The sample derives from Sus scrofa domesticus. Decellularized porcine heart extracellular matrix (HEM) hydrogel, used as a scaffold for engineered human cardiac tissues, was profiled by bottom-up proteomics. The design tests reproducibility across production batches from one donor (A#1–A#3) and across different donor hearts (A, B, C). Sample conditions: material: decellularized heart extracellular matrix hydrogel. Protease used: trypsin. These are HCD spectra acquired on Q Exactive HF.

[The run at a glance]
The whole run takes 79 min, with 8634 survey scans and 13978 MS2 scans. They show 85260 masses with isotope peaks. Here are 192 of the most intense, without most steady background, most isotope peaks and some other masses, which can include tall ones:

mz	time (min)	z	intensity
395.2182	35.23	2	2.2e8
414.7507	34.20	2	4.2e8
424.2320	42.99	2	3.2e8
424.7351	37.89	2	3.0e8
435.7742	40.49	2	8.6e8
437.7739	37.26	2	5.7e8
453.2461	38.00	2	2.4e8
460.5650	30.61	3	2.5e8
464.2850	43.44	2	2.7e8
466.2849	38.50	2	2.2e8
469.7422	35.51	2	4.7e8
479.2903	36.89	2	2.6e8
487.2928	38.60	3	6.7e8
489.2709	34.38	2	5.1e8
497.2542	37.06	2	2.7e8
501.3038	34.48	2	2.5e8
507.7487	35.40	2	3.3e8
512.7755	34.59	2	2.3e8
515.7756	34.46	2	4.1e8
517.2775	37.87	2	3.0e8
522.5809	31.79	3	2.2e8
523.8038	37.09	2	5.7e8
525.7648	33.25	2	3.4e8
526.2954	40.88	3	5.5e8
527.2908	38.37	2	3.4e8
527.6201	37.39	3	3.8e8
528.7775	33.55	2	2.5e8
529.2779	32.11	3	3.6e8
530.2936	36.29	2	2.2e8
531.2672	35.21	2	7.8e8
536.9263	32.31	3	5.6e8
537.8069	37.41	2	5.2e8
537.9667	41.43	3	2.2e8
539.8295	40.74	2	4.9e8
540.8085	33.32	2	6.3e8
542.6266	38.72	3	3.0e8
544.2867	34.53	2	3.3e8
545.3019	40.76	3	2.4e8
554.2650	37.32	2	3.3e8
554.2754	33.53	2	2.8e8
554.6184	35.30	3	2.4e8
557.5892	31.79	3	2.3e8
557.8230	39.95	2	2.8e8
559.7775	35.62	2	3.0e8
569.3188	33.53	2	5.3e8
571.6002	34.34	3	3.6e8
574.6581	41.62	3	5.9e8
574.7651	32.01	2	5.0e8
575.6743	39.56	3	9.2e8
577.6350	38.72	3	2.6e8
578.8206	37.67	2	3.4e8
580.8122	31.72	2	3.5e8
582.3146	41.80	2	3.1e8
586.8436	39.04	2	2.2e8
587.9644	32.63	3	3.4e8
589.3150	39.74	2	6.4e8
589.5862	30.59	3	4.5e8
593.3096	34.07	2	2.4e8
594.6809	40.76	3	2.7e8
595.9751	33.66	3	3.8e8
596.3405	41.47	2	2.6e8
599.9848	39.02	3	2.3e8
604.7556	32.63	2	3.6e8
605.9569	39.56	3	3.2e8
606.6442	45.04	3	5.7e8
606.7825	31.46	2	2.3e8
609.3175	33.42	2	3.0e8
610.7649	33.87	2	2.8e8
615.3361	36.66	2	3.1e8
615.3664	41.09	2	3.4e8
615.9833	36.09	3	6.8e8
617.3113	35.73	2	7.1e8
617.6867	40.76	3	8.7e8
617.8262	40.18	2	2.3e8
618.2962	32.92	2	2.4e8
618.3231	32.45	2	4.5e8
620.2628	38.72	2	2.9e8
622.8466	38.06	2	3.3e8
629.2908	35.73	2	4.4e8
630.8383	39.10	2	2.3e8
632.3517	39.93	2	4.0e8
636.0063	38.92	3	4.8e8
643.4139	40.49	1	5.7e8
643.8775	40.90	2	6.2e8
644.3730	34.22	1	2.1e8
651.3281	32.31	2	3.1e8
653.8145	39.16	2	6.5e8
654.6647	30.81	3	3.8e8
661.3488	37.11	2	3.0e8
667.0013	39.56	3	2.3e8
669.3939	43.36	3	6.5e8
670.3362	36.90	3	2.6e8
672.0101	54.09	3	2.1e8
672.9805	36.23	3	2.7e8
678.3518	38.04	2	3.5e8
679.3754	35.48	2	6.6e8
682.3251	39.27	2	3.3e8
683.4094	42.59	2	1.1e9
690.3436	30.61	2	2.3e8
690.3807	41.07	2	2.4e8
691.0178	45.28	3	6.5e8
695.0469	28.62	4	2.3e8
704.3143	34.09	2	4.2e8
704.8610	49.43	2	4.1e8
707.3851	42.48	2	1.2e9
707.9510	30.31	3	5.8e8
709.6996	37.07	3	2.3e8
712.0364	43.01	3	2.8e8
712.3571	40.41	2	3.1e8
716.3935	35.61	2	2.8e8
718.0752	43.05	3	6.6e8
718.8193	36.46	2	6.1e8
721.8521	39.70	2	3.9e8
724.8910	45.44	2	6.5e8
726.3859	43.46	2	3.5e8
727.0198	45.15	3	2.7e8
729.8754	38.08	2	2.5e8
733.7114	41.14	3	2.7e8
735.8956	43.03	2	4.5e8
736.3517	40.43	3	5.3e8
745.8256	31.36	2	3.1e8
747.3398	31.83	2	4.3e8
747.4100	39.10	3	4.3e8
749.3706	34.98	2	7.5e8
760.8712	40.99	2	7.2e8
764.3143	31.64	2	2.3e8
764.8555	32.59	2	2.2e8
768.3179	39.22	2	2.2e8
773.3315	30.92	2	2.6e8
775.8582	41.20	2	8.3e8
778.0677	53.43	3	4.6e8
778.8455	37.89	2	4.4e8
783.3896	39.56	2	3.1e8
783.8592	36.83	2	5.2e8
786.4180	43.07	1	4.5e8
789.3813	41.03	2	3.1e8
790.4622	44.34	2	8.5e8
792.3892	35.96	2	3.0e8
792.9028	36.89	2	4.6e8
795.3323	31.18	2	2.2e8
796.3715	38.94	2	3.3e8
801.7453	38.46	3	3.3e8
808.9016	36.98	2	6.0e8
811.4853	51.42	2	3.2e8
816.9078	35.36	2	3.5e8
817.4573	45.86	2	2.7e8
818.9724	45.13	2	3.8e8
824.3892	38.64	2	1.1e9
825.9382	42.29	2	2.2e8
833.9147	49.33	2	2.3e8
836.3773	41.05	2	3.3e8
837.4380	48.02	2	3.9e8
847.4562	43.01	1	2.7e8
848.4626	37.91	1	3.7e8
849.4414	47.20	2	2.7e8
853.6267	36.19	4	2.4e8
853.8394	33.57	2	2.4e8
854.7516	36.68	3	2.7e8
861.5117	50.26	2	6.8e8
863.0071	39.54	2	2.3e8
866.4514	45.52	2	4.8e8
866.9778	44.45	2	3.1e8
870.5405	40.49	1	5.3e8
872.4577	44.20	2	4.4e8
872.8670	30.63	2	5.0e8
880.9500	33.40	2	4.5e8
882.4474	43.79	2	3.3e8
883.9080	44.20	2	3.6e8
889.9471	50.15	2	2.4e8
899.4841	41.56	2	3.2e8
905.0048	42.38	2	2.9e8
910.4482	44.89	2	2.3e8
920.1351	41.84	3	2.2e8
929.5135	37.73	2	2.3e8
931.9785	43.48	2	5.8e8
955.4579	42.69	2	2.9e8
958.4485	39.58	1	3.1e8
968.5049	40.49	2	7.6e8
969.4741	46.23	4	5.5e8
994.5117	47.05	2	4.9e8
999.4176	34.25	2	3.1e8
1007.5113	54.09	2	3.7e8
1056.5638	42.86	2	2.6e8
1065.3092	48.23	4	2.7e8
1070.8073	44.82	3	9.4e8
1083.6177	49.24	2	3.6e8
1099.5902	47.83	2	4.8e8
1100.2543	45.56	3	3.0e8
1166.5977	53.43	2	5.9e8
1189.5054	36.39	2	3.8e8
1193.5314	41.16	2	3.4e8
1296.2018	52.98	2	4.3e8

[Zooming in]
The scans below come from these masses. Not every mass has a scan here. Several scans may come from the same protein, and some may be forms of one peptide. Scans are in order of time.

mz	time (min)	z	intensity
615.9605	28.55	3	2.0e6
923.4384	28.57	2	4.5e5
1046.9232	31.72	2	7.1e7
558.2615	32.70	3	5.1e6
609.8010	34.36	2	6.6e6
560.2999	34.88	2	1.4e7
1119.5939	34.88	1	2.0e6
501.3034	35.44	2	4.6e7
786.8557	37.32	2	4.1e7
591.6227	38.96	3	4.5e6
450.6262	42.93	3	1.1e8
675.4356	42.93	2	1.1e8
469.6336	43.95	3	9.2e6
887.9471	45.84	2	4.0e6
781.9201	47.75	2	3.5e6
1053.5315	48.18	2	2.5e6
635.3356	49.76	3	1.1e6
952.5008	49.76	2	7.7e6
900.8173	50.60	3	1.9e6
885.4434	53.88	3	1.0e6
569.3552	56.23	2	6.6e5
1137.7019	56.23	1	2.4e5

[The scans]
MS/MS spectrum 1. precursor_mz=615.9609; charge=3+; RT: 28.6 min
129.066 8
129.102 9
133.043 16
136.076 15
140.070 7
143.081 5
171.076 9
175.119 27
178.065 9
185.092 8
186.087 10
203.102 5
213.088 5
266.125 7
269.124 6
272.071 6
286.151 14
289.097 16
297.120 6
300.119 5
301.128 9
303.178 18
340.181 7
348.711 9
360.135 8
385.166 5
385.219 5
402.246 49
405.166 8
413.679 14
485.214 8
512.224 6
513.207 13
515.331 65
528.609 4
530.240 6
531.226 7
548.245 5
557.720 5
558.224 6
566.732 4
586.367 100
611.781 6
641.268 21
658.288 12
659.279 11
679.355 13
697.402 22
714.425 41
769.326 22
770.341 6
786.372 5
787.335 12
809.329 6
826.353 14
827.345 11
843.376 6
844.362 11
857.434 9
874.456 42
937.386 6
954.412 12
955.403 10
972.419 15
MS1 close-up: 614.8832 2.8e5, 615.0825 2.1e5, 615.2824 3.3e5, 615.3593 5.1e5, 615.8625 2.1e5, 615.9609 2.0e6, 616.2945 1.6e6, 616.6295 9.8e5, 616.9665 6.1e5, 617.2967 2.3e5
Suggested sequence: ETYHQQGQC[+57.0215]QALVQR
Match confidence: 99%
From: Telethonin (A0A8D1WEV3)
Fragment matches:
| m/z | ion |
|---|---|
| 175.12 | y1 |
| 303.18 | y2 |
| 402.25 | y3 |
| 515.33 | y4 |
| 586.37 | y5 |
| 714.43 | y6 |
| 874.46 | y7 |
| 531.23 | b4 |
| 659.28 | b5 |
| 787.34 | b6 |
| 844.36 | b7 |
| 972.42 | b8 |
| 566.73 | b9++ |
| 286.15 | y2-NH3 |
| 385.22 | y3-NH3 |
| 697.40 | y6-NH3 |
| 857.43 | y7-NH3 |
| 213.09 | b2-H2O |
| 513.21 | b4-H2O |
| 641.27 | b5-H2O |
| 769.33 | b6-H2O |
| 385.17 | b6-H2O++ |
| 826.35 | b7-H2O |
| 413.68 | b7-H2O++ |
| 954.41 | b8-H2O |
| 557.72 | b9-H2O++ |
| 203.10 | a2 |
| 186.09 | internal QG |
| 266.13 | internal HQ |
| 289.10 | internal QC[+57.0215] |
| 301.13 | internal YH |
| 360.14 | internal C[+57.0215]QA |
| 530.24 | internal TYHQ |
| 133.04 | immonium C(cam) |
| 136.08 | immonium Y |
| 558.22 | b9-H2O++ isotope |

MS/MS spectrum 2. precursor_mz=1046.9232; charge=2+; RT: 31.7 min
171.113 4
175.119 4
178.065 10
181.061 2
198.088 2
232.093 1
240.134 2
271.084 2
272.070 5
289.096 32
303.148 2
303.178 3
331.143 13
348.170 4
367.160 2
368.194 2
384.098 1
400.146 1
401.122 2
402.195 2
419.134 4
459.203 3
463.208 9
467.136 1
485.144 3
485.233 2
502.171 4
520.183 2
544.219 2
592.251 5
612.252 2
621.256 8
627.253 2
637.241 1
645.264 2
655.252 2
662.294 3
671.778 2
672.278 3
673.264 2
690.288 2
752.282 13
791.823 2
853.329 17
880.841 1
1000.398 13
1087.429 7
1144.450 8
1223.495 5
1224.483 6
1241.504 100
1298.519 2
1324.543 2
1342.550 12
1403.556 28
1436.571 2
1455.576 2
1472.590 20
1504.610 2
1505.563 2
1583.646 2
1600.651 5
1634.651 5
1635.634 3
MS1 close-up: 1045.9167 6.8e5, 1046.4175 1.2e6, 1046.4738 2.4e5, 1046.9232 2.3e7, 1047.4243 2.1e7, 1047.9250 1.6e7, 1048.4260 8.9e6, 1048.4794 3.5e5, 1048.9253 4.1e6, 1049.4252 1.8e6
Suggested sequence: unknown

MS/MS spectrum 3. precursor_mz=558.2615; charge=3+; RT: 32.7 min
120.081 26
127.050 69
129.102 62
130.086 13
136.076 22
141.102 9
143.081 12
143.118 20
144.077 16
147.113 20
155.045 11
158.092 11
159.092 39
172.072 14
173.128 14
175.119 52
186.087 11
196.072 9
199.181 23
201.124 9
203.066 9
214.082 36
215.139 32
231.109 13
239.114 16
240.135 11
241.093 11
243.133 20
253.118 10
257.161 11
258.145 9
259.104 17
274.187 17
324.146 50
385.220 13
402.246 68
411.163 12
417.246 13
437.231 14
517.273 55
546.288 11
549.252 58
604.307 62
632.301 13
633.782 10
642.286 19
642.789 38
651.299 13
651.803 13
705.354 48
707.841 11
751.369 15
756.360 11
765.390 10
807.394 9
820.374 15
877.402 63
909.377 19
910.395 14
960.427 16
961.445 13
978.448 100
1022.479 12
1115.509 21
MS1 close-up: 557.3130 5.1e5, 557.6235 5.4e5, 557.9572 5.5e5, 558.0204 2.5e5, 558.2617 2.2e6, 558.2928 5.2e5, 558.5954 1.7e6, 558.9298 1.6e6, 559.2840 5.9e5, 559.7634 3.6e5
Suggested sequence: unknown

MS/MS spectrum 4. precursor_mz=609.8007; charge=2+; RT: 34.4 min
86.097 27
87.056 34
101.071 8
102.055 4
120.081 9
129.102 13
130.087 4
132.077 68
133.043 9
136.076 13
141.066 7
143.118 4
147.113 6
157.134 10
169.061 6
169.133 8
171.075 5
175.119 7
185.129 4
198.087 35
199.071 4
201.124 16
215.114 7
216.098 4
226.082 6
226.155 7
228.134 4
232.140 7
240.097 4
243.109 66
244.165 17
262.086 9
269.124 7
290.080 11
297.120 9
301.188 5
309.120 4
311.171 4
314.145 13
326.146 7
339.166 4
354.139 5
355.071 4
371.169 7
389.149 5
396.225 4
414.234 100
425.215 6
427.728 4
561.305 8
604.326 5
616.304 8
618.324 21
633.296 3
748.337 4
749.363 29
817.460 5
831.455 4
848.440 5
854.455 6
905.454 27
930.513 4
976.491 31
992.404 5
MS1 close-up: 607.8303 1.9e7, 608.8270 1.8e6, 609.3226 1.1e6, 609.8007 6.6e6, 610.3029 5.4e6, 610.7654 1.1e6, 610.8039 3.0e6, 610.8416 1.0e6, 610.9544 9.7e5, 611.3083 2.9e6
Suggested sequence: unidentified

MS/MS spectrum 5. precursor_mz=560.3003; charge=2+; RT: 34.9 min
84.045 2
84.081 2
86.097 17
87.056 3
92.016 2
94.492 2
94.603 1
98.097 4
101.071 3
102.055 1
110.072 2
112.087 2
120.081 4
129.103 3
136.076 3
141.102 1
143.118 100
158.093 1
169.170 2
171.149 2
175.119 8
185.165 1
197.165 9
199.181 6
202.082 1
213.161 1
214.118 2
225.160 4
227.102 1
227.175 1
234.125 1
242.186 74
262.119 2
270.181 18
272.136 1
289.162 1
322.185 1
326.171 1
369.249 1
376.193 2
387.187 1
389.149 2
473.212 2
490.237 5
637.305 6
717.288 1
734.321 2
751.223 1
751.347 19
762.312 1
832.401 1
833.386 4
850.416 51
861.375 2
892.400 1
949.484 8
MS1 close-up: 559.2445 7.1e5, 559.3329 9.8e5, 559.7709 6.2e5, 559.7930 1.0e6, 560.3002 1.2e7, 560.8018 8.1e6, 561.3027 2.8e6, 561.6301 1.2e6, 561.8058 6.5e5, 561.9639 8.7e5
Suggested sequence: [+57.0215]-LVVNFNSNR
Match confidence: 85%
From: Protein-glutamine gamma-glutamyltransferase 2 (TGM2, A0A0B8RZZ6)
Fragment matches:
| m/z | ion |
|---|---|
| 175.12 | y1 |
| 289.16 | y2 |
| 376.19 | y3 |
| 490.24 | y4 |
| 637.31 | y5 |
| 751.35 | y6 |
| 850.42 | y7 |
| 949.48 | y8 |
| 270.18 | b2 |
| 369.25 | b3 |
| 158.09 | y1-NH3 |
| 272.14 | y2-NH3 |
| 473.21 | y4-NH3 |
| 734.32 | y6-NH3 |
| 832.40 | y7-H2O |
| 833.39 | y7-NH3 |
| 143.12 | a1 |
| 242.19 | a2 |
| 202.08 | internal NS |
| 214.12 | internal VN |
| 234.13 | internal NF-CO |
| 262.12 | internal NF |
| 86.10 | immonium L/I |
| 87.06 | immonium N |
| 112.09 | immonium R-NH3 |
| 120.08 | immonium F |

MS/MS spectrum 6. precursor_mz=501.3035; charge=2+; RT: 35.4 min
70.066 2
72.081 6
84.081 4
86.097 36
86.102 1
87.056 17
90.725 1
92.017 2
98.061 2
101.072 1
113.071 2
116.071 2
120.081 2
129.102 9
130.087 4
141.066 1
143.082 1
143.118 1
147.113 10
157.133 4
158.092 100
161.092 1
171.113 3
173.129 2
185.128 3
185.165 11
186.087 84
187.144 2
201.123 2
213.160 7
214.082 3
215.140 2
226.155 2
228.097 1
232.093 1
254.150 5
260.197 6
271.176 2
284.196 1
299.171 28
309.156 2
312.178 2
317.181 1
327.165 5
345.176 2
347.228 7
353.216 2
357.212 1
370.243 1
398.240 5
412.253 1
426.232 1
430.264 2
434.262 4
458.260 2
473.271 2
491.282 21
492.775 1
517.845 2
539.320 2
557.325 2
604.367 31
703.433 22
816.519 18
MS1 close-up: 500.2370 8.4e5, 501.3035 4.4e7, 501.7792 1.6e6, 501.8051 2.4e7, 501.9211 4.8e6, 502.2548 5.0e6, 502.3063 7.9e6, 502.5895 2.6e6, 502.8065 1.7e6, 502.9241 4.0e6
Suggested sequence: none found

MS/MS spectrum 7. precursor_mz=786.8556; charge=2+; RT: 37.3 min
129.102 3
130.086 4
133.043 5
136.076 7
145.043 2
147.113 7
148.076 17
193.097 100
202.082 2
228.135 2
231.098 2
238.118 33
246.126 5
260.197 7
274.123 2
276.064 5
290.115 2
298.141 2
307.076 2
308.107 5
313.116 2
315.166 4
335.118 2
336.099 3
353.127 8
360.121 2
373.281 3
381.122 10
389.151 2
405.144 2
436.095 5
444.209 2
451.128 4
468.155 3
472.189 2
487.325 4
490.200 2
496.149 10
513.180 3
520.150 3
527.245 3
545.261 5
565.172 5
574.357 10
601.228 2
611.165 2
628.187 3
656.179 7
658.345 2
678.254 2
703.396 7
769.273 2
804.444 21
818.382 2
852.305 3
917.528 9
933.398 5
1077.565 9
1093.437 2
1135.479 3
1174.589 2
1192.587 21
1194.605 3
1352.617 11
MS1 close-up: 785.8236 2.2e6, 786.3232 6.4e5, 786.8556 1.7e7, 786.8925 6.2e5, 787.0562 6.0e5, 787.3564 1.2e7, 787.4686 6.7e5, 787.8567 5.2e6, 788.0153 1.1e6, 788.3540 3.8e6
Suggested sequence: [+57.0215]-YC[+57.0215]DC[+57.0215]LTESNLIK
Match confidence: 85%
From: Protein-glutamine gamma-glutamyltransferase 2 (TGM2, A0A0B8RZZ6)
Fragment matches:
| m/z | ion |
|---|---|
| 147.11 | y1 |
| 260.20 | y2 |
| 373.28 | y3 |
| 487.33 | y4 |
| 574.36 | y5 |
| 703.40 | y6 |
| 804.44 | y7 |
| 917.53 | y8 |
| 1077.57 | y9 |
| 1192.59 | y10 |
| 1352.62 | y11 |
| 381.12 | b2 |
| 496.15 | b3 |
| 656.18 | b4 |
| 129.10 | y1-H2O |
| 130.09 | y1-NH3 |
| 852.31 | b6-H2O |
| 193.10 | a1 |
| 353.13 | a2 |
| 468.16 | a3 |
| 628.19 | a4 |
| 202.08 | internal SN |
| 228.14 | internal NL |
| 231.10 | internal TE |
| 246.13 | internal C[+57.0215]L-CO |
| 274.12 | internal C[+57.0215]L |
| 276.06 | internal C[+57.0215]D |
| 315.17 | internal SNL |
| 389.15 | internal DC[+57.0215]L |
| 436.10 | internal C[+57.0215]DC[+57.0215] |
| 444.21 | internal ESNL |
| 490.20 | internal DC[+57.0215]LT |
| 133.04 | immonium C(cam) |
| 136.08 | immonium Y |

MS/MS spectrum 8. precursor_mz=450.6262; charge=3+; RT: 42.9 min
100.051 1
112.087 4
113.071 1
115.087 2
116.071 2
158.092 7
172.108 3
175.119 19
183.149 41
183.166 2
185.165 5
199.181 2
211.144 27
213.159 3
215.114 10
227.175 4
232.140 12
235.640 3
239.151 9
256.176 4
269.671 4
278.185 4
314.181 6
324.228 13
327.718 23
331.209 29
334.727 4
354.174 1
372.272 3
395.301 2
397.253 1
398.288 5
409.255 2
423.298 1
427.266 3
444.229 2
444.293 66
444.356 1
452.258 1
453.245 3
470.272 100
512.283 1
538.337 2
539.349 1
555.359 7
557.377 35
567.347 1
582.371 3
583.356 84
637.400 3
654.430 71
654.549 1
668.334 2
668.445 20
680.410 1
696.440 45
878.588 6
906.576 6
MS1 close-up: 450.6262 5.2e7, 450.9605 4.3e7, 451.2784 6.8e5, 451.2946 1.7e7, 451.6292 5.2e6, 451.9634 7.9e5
Suggested sequence: VRVDLLPLLVGR
Match confidence: 99%
From: Protein-glutamine gamma-glutamyltransferase 2 (TGM2, A0A0B8RZZ6)
Fragment matches:
| m/z | ion |
|---|---|
| 175.12 | y1 |
| 232.14 | y2 |
| 331.21 | y3 |
| 444.29 | y4 |
| 557.38 | y5 |
| 654.43 | y6 |
| 327.72 | y6++ |
| 256.18 | b2 |
| 470.27 | b4 |
| 235.64 | b4++ |
| 583.36 | b5 |
| 696.44 | b6 |
| 397.25 | b7++ |
| 906.58 | b8 |
| 158.09 | y1-NH3 |
| 215.11 | y2-NH3 |
| 314.18 | y3-NH3 |
| 427.27 | y4-NH3 |
| 637.40 | y6-NH3 |
| 239.15 | b2-NH3 |
| 452.26 | b4-H2O |
| 453.25 | b4-NH3 |
| 555.36 | a5 |
| 668.45 | a6 |
| 878.59 | a8 |
| 183.15 | internal LP-CO |
| 185.17 | internal LV-CO |
| 199.18 | internal LL-CO |
| 211.14 | internal LP |
| 213.16 | internal LV |
| 227.18 | internal LL |
| 324.23 | internal LLP |
| 423.30 | internal PLLV |
| 112.09 | immonium R-NH3 |

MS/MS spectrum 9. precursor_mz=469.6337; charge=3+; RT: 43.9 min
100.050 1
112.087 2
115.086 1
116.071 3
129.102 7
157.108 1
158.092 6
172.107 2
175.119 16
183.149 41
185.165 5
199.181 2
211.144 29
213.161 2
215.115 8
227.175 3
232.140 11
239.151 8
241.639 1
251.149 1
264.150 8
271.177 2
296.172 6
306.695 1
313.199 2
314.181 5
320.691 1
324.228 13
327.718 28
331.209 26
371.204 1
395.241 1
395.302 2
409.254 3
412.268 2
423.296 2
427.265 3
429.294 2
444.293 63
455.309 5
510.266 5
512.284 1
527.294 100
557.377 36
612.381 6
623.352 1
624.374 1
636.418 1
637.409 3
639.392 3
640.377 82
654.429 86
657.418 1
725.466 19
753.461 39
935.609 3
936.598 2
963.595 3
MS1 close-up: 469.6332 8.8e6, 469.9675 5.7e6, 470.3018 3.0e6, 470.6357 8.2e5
Compared with scan 8, this peptide measures about 57.02 Da heavier. The peaks in common include scan 8's y1, y2, y3, y4, y5, y6 and y6++. Moved by the same mass, divided by the ion's charge: that scan's b2 to 313.20, b4 to 527.29, b4++ to 264.15, b5 to 640.38, b6 to 753.46.
Suggested sequence: [+57.0215]-VRVDLLPLLVGR
Match confidence: 75%
From: Protein-glutamine gamma-glutamyltransferase 2 (TGM2, A0A0B8RZZ6), if the peptide is right
Fragment matches:
| m/z | ion |
|---|---|
| 175.12 | y1 |
| 232.14 | y2 |
| 331.21 | y3 |
| 444.29 | y4 |
| 557.38 | y5 |
| 654.43 | y6 |
| 327.72 | y6++ |
| 313.20 | b2 |
| 412.27 | b3 |
| 527.29 | b4 |
| 264.15 | b4++ |
| 640.38 | b5 |
| 320.69 | b5++ |
| 753.46 | b6 |
| 963.60 | b8 |
| 157.11 | y1-H2O |
| 158.09 | y1-NH3 |
| 215.12 | y2-NH3 |
| 314.18 | y3-NH3 |
| 427.27 | y4-NH3 |
| 637.41 | y6-NH3 |
| 296.17 | b2-NH3 |
| 395.24 | b3-NH3 |
| 510.27 | b4-NH3 |
| 623.35 | b5-NH3 |
| 129.10 | a1 |
| 612.38 | a5 |
| 725.47 | a6 |
| 935.61 | a8 |
| 183.15 | internal LP-CO |
| 185.17 | internal LV-CO |
| 199.18 | internal LL-CO |
| 211.14 | internal LP |
| 213.16 | internal LV |
| 227.18 | internal LL |
| 324.23 | internal LLP |
| 371.20 | internal RVD |
| 423.30 | internal PLLV |
| 112.09 | immonium R-NH3 |

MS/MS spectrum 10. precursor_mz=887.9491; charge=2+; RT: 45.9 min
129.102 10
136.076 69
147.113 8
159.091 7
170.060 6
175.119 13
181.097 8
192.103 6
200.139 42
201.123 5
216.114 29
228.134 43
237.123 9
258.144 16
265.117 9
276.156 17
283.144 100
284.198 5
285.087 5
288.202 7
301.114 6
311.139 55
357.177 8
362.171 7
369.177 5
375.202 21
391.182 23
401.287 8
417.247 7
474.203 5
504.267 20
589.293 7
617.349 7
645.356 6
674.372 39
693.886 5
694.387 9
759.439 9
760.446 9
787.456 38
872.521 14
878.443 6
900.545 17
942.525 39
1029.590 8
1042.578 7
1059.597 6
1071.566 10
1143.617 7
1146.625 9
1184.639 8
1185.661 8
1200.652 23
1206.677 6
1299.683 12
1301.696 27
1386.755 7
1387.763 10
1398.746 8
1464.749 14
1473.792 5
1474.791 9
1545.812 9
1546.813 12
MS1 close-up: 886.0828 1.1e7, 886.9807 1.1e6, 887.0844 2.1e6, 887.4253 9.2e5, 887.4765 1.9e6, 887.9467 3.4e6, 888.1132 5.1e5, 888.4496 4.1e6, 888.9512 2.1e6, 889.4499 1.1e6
Suggested sequence: YFYTGNEILGLIDEK
Match confidence: 99%
From: Spectrin beta chain (SPTB, A0A4X1UEV8)
Fragment matches:
| m/z | ion |
|---|---|
| 147.11 | y1 |
| 276.16 | y2 |
| 391.18 | y3 |
| 504.27 | y4 |
| 617.35 | y5 |
| 674.37 | y6 |
| 787.46 | y7 |
| 900.55 | y8 |
| 1029.59 | y9 |
| 1143.62 | y10 |
| 1200.65 | y11 |
| 1301.70 | y12 |
| 1464.75 | y13 |
| 311.14 | b2 |
| 474.20 | b3 |
| 129.10 | y1-H2O |
| 258.14 | y2-H2O |
| 283.14 | a2 |
| 237.12 | internal YT-CO |
| 265.12 | internal YT |
| 284.20 | internal ILG |
| 301.11 | internal GNE |
| 357.18 | internal NEI |
| 136.08 | immonium Y |

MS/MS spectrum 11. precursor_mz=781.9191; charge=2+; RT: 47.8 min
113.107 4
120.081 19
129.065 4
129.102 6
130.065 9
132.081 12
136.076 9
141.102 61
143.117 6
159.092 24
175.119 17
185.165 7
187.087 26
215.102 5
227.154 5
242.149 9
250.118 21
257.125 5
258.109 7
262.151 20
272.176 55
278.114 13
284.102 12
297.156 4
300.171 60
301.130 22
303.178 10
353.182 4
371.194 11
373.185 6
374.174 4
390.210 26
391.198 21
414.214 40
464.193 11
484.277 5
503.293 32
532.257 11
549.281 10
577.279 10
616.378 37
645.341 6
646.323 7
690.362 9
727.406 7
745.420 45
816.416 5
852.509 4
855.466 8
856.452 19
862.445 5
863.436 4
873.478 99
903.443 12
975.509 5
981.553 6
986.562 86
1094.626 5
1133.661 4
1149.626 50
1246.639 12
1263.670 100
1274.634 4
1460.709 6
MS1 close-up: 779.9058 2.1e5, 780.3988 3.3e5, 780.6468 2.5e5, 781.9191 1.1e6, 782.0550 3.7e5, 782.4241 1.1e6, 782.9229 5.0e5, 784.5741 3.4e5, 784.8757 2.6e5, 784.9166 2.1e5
Suggested sequence: LWNYLQELLQSR
Match confidence: 99%
From: Spectrin beta chain (SPTB, A0A4X1UEV8)
Fragment matches:
| m/z | ion |
|---|---|
| 175.12 | y1 |
| 262.15 | y2 |
| 390.21 | y3 |
| 503.29 | y4 |
| 616.38 | y5 |
| 745.42 | y6 |
| 873.48 | y7 |
| 986.56 | y8 |
| 1149.63 | y9 |
| 1263.67 | y10 |
| 300.17 | b2 |
| 414.21 | b3 |
| 577.28 | b4 |
| 690.36 | b5 |
| 373.19 | y3-NH3 |
| 727.41 | y6-H2O |
| 855.47 | y7-H2O |
| 856.45 | y7-NH3 |
| 1246.64 | y10-NH3 |
| 272.18 | a2 |
| 549.28 | a4 |
| 242.15 | internal LQ |
| 250.12 | internal NY-CO |
| 258.11 | internal QE |
| 278.11 | internal NY |
| 301.13 | internal WN |
| 353.18 | internal LQE-H2O |
| 371.19 | internal LQE |
| 391.20 | internal NYL |
| 464.19 | internal WNY |
| 484.28 | internal LQEL |
| 136.08 | immonium Y |
| 159.09 | immonium W |

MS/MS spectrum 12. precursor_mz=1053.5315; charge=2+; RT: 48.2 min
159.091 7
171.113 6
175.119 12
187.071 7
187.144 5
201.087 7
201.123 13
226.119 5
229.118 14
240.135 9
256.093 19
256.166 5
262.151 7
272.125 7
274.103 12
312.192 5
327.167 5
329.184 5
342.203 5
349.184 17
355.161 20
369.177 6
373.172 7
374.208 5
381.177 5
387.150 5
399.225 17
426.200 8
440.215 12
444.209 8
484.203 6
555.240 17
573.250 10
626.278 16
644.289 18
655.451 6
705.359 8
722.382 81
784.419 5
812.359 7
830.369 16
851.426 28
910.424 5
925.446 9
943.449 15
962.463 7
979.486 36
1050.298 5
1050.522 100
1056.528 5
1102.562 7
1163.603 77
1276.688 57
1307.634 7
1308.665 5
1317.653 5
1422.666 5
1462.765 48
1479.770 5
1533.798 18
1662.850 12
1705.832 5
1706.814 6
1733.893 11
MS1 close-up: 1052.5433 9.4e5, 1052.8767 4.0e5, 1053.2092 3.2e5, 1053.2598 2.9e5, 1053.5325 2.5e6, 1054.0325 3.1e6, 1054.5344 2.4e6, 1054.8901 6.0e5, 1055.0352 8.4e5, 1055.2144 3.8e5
Suggested sequence: DASVAEAWLIAQEPYLSSR
Match confidence: 99%
From: Spectrin beta chain (SPTB, A0A4X1UEV8)
Fragment matches:
| m/z | ion |
|---|---|
| 175.12 | y1 |
| 262.15 | y2 |
| 349.18 | y3 |
| 722.38 | y6 |
| 851.43 | y7 |
| 979.49 | y8 |
| 1050.52 | y9 |
| 1163.60 | y10 |
| 1276.69 | y11 |
| 1462.77 | y12 |
| 1533.80 | y13 |
| 1662.85 | y14 |
| 1733.89 | y15 |
| 187.07 | b2 |
| 274.10 | b3 |
| 373.17 | b4 |
| 444.21 | b5 |
| 573.25 | b6 |
| 644.29 | b7 |
| 830.37 | b8 |
| 943.45 | b9 |
| 1056.53 | b10 |
| 705.36 | y6-NH3 |
| 962.46 | y8-NH3 |
| 256.09 | b3-H2O |
| 355.16 | b4-H2O |
| 426.20 | b5-H2O |
| 555.24 | b6-H2O |
| 626.28 | b7-H2O |
| 812.36 | b8-H2O |
| 925.45 | b9-H2O |
| 171.11 | internal VA |
| 201.09 | internal AE |
| 201.12 | internal LS |
| 272.13 | internal AEA |
| 329.18 | internal ASVA |
| 374.21 | internal PYL |
| 159.09 | immonium W |

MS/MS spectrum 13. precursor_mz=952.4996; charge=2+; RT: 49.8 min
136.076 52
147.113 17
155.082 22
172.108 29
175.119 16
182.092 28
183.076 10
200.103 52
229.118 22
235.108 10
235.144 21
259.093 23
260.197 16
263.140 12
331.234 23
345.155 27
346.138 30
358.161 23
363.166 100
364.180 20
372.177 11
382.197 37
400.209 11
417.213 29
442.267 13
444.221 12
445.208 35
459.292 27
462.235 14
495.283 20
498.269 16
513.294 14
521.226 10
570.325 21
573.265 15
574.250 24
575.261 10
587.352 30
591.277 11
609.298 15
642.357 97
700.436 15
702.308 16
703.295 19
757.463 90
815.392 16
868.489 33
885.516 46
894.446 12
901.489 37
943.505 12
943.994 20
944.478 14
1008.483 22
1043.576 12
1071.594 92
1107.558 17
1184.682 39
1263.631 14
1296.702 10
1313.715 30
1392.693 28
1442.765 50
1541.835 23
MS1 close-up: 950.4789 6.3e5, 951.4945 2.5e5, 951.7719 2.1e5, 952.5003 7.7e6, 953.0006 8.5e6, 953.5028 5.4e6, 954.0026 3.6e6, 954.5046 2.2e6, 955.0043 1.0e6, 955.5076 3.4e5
Suggested sequence: QAYVEELWQGLQQALK
Match confidence: 99%
From: Spectrin beta chain (SPTB, A0A4X1UEV8)
Fragment matches:
| m/z | ion |
|---|---|
| 147.11 | y1 |
| 260.20 | y2 |
| 331.23 | y3 |
| 459.29 | y4 |
| 587.35 | y5 |
| 700.44 | y6 |
| 757.46 | y7 |
| 885.52 | y8 |
| 1071.59 | y9 |
| 1184.68 | y10 |
| 1313.72 | y11 |
| 1442.77 | y12 |
| 1541.84 | y13 |
| 200.10 | b2 |
| 363.17 | b3 |
| 462.24 | b4 |
| 591.28 | b5 |
| 442.27 | y4-NH3 |
| 570.33 | y5-NH3 |
| 868.49 | y8-NH3 |
| 1296.70 | y11-NH3 |
| 182.09 | b2-H2O |
| 183.08 | b2-NH3 |
| 345.16 | b3-H2O |
| 346.14 | b3-NH3 |
| 444.22 | b4-H2O |
| 445.21 | b4-NH3 |
| 573.27 | b5-H2O |
| 574.25 | b5-NH3 |
| 702.31 | b6-H2O |
| 703.30 | b6-NH3 |
| 815.39 | b7-H2O |
| 172.11 | a2 |
| 943.99 | precursor-NH3++ |
| 229.12 | internal VE |
| 235.11 | internal AY |
| 235.14 | internal YV-CO |
| 259.09 | internal EE |
| 263.14 | internal YV |
| 358.16 | internal VEE |
| 372.18 | internal EEL |
| 521.23 | internal YVEE |
| 136.08 | immonium Y |

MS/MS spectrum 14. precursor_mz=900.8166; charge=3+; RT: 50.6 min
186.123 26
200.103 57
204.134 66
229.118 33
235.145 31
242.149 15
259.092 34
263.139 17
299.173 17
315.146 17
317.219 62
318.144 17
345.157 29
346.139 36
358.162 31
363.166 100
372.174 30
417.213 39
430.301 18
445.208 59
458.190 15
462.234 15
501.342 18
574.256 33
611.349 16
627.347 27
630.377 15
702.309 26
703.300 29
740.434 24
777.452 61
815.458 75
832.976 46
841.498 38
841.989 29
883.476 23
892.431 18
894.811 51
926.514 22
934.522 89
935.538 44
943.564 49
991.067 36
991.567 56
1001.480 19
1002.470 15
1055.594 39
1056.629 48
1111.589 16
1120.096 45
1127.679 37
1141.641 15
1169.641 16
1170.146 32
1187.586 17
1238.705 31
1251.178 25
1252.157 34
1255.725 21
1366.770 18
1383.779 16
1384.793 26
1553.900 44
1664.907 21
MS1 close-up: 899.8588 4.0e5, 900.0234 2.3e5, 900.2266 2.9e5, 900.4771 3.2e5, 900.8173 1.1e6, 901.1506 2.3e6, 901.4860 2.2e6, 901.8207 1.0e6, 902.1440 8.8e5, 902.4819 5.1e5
Against scan 13, the neutral mass is about 796.44 Da heavier. The peaks in common include that scan's b2, b3 and b4. Shifted by that mass: that scan's y1 to 943.56 (y9 here), y2 to 1056.63 (y10 here), y3 to 1127.68 (y11 here), y4 to 1255.73 (y12 here), y5 to 1383.78 (y13 here).
Suggested sequence: QAYVEELWQGLQQALKGQEALLGK
Match confidence: 99%
From: Spectrin beta chain (SPTB, A0A4X1UEV8)
Fragment matches:
| m/z | ion |
|---|---|
| 204.13 | y2 |
| 317.22 | y3 |
| 430.30 | y4 |
| 501.34 | y5 |
| 630.38 | y6 |
| 815.46 | y8 |
| 943.56 | y9 |
| 1056.63 | y10 |
| 1127.68 | y11 |
| 1255.73 | y12 |
| 1383.78 | y13 |
| 1553.90 | y15 |
| 777.45 | y15++ |
| 841.50 | y16++ |
| 934.52 | y17++ |
| 991.07 | y18++ |
| 1055.59 | y19++ |
| 1120.10 | y20++ |
| 1169.64 | y21++ |
| 1251.18 | y22++ |
| 200.10 | b2 |
| 363.17 | b3 |
| 462.23 | b4 |
| 186.12 | y2-H2O |
| 740.43 | y7-H2O |
| 926.51 | y9-NH3 |
| 1238.71 | y12-NH3 |
| 1366.77 | y13-NH3 |
| 1664.91 | y16-NH3 |
| 832.98 | y16-NH3++ |
| 1111.59 | y20-NH3++ |
| 345.16 | b3-H2O |
| 346.14 | b3-NH3 |
| 445.21 | b4-NH3 |
| 574.26 | b5-NH3 |
| 702.31 | b6-H2O |
| 703.30 | b6-NH3 |
| 1001.48 | b8-H2O |
| 1002.47 | b8-NH3 |
| 894.81 | precursor-H2O+++ |
| 229.12 | internal VE |
| 235.15 | internal YV-CO |
| 242.15 | internal LQ |
| 259.09 | internal EE |
| 263.14 | internal YV |
| 299.17 | internal QGL |
| 315.15 | internal WQ |
| 358.16 | internal VEE |
| 372.17 | internal EEL |
| 991.57 | y18++ isotope |
| 1170.15 | y21++ isotope |
| 1384.79 | y13 isotope |

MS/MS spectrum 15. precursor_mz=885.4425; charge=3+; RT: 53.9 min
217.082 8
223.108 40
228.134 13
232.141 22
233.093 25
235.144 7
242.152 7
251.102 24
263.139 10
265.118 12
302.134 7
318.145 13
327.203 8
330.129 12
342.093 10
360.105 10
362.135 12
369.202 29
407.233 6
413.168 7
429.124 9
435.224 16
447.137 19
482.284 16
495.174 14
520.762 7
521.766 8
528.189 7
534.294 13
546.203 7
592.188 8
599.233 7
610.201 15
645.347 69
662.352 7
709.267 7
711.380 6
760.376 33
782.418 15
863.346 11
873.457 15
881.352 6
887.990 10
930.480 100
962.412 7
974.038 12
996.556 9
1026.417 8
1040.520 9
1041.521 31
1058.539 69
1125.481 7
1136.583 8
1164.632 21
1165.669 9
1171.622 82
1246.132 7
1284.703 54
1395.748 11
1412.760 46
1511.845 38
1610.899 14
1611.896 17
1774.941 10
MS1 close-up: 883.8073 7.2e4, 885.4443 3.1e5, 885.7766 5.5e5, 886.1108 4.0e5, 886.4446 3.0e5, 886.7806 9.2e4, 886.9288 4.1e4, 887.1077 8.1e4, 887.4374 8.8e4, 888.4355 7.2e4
Suggested sequence: YSEDDVATYVVQLLQGLDYLHGR
Match confidence: 99%
From: non-specific serine/threonine protein kinase (SPEG, A0A8D0NHJ2)
Fragment matches:
| m/z | ion |
|---|---|
| 232.14 | y2 |
| 369.20 | y3 |
| 482.28 | y4 |
| 645.35 | y5 |
| 760.38 | y6 |
| 873.46 | y7 |
| 930.48 | y8 |
| 1058.54 | y9 |
| 1171.62 | y10 |
| 1284.70 | y11 |
| 1412.76 | y12 |
| 1511.85 | y13 |
| 1610.90 | y14 |
| 1246.13 | y22++ |
| 251.10 | b2 |
| 495.17 | b4 |
| 610.20 | b5 |
| 709.27 | b6 |
| 881.35 | b8 |
| 1040.52 | y9-H2O |
| 1041.52 | y9-NH3 |
| 520.76 | y9-H2O++ |
| 1395.75 | y12-NH3 |
| 233.09 | b2-H2O |
| 362.14 | b3-H2O |
| 592.19 | b5-H2O |
| 863.35 | b8-H2O |
| 1026.42 | b9-H2O |
| 1125.48 | b10-H2O |
| 223.11 | a2 |
| 217.08 | internal SE |
| 228.13 | internal VQ |
| 235.14 | internal YV-CO |
| 242.15 | internal QL |
| 263.14 | internal YV |
| 265.12 | internal TY |
| 327.20 | internal VVQ |
| 330.13 | internal DDV |
| 342.09 | internal EDD-H2O |
| 360.11 | internal EDD |
| 435.22 | internal VATY |
| 447.14 | internal SEDD |
| 1611.90 | y14 isotope |

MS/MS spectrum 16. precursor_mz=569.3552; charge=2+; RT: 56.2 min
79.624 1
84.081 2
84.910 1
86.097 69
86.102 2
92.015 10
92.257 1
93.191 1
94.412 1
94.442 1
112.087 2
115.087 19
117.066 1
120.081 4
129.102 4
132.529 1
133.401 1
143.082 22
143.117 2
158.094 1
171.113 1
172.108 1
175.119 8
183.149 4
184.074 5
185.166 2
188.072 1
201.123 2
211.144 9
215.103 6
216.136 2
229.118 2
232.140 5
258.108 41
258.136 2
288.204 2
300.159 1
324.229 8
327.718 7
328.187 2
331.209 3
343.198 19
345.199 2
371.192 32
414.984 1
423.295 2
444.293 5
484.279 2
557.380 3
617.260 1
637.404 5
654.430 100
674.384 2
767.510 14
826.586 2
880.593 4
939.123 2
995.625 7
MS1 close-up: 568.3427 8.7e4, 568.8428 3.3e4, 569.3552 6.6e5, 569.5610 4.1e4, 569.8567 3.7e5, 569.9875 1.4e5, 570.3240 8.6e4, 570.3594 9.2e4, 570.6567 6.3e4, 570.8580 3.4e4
Compared with scan 8, the neutral mass is about 212.16 Da lighter. Recurring here: scan 8's y1, y2, y3, y4, y5, y6 and y6++. Moved by the same mass: scan 8's b4 to 258.11 (b2 here), b5 to 371.19 (b3 here), b6 to 484.28 (b4 here).
Suggested sequence: [+43.0058]-VDLLPLLVGR
Match confidence: 85%
From: Protein-glutamine gamma-glutamyltransferase 2 (TGM2, A0A0B8RZZ6)
Fragment matches:
| m/z | ion |
|---|---|
| 175.12 | y1 |
| 232.14 | y2 |
| 331.21 | y3 |
| 444.29 | y4 |
| 557.38 | y5 |
| 654.43 | y6 |
| 327.72 | y6++ |
| 767.51 | y7 |
| 880.59 | y8 |
| 995.63 | y9 |
| 143.08 | b1 |
| 258.11 | b2 |
| 371.19 | b3 |
| 484.28 | b4 |
| 158.09 | y1-NH3 |
| 637.40 | y6-NH3 |
| 115.09 | a1 |
| 343.20 | a3 |
| 183.15 | internal LP-CO |
| 201.12 | internal DL-CO |
| 211.14 | internal LP |
| 229.12 | internal DL |
| 324.23 | internal LLP |
| 423.30 | internal PLLV |
| 86.10 | immonium L/I |
| 112.09 | immonium R-NH3 |

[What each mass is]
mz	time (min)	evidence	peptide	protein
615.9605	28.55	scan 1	ETYHQQGQC[+57.0215]QALVQR	Telethonin (A0A8D1WEV3)
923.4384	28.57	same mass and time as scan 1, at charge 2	ETYHQQGQC[+57.0215]QALVQR	Telethonin (A0A8D1WEV3)
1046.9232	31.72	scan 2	no label	-
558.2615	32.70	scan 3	no label	-
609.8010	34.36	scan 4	no label	-
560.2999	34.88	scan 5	[+57.0215]-LVVNFNSNR	TGM2
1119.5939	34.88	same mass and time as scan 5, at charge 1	[+57.0215]-LVVNFNSNR	TGM2
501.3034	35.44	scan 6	no label	-
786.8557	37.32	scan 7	[+57.0215]-YC[+57.0215]DC[+57.0215]LTESNLIK	TGM2
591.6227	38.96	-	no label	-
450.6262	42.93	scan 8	VRVDLLPLLVGR	TGM2
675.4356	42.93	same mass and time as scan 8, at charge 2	VRVDLLPLLVGR	TGM2
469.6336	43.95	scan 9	[+57.0215]-VRVDLLPLLVGR (uncertain)	TGM2, if the peptide is right
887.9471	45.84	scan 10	YFYTGNEILGLIDEK	SPTB
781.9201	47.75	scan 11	LWNYLQELLQSR	SPTB
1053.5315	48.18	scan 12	DASVAEAWLIAQEPYLSSR	SPTB
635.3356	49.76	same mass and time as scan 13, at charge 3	QAYVEELWQGLQQALK	SPTB
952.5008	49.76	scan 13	QAYVEELWQGLQQALK	SPTB
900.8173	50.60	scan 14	QAYVEELWQGLQQALKGQEALLGK	SPTB
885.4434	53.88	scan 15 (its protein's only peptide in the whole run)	YSEDDVATYVVQLLQGLDYLHGR	SPEG (rests on one peptide)
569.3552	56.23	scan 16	[+43.0058]-VDLLPLLVGR	TGM2
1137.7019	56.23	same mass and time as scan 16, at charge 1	[+43.0058]-VDLLPLLVGR	TGM2

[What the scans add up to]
- Scans 5, 7, 8 and 16: 4 peptides of Protein-glutamine gamma-glutamyltransferase 2 (TGM2, A0A0B8RZZ6). These scans cover residues 551-562, 650-661 and 664-672 of its 687 residues. Scan 9 may belong here too.
- Scans 10, 11, 12, 13 and 14: 5 peptides of Spectrin beta chain (SPTB, A0A4X1UEV8). These scans cover residues 603-614, 1140-1163, 1906-1920 and 2121-2139 of its 2434 residues.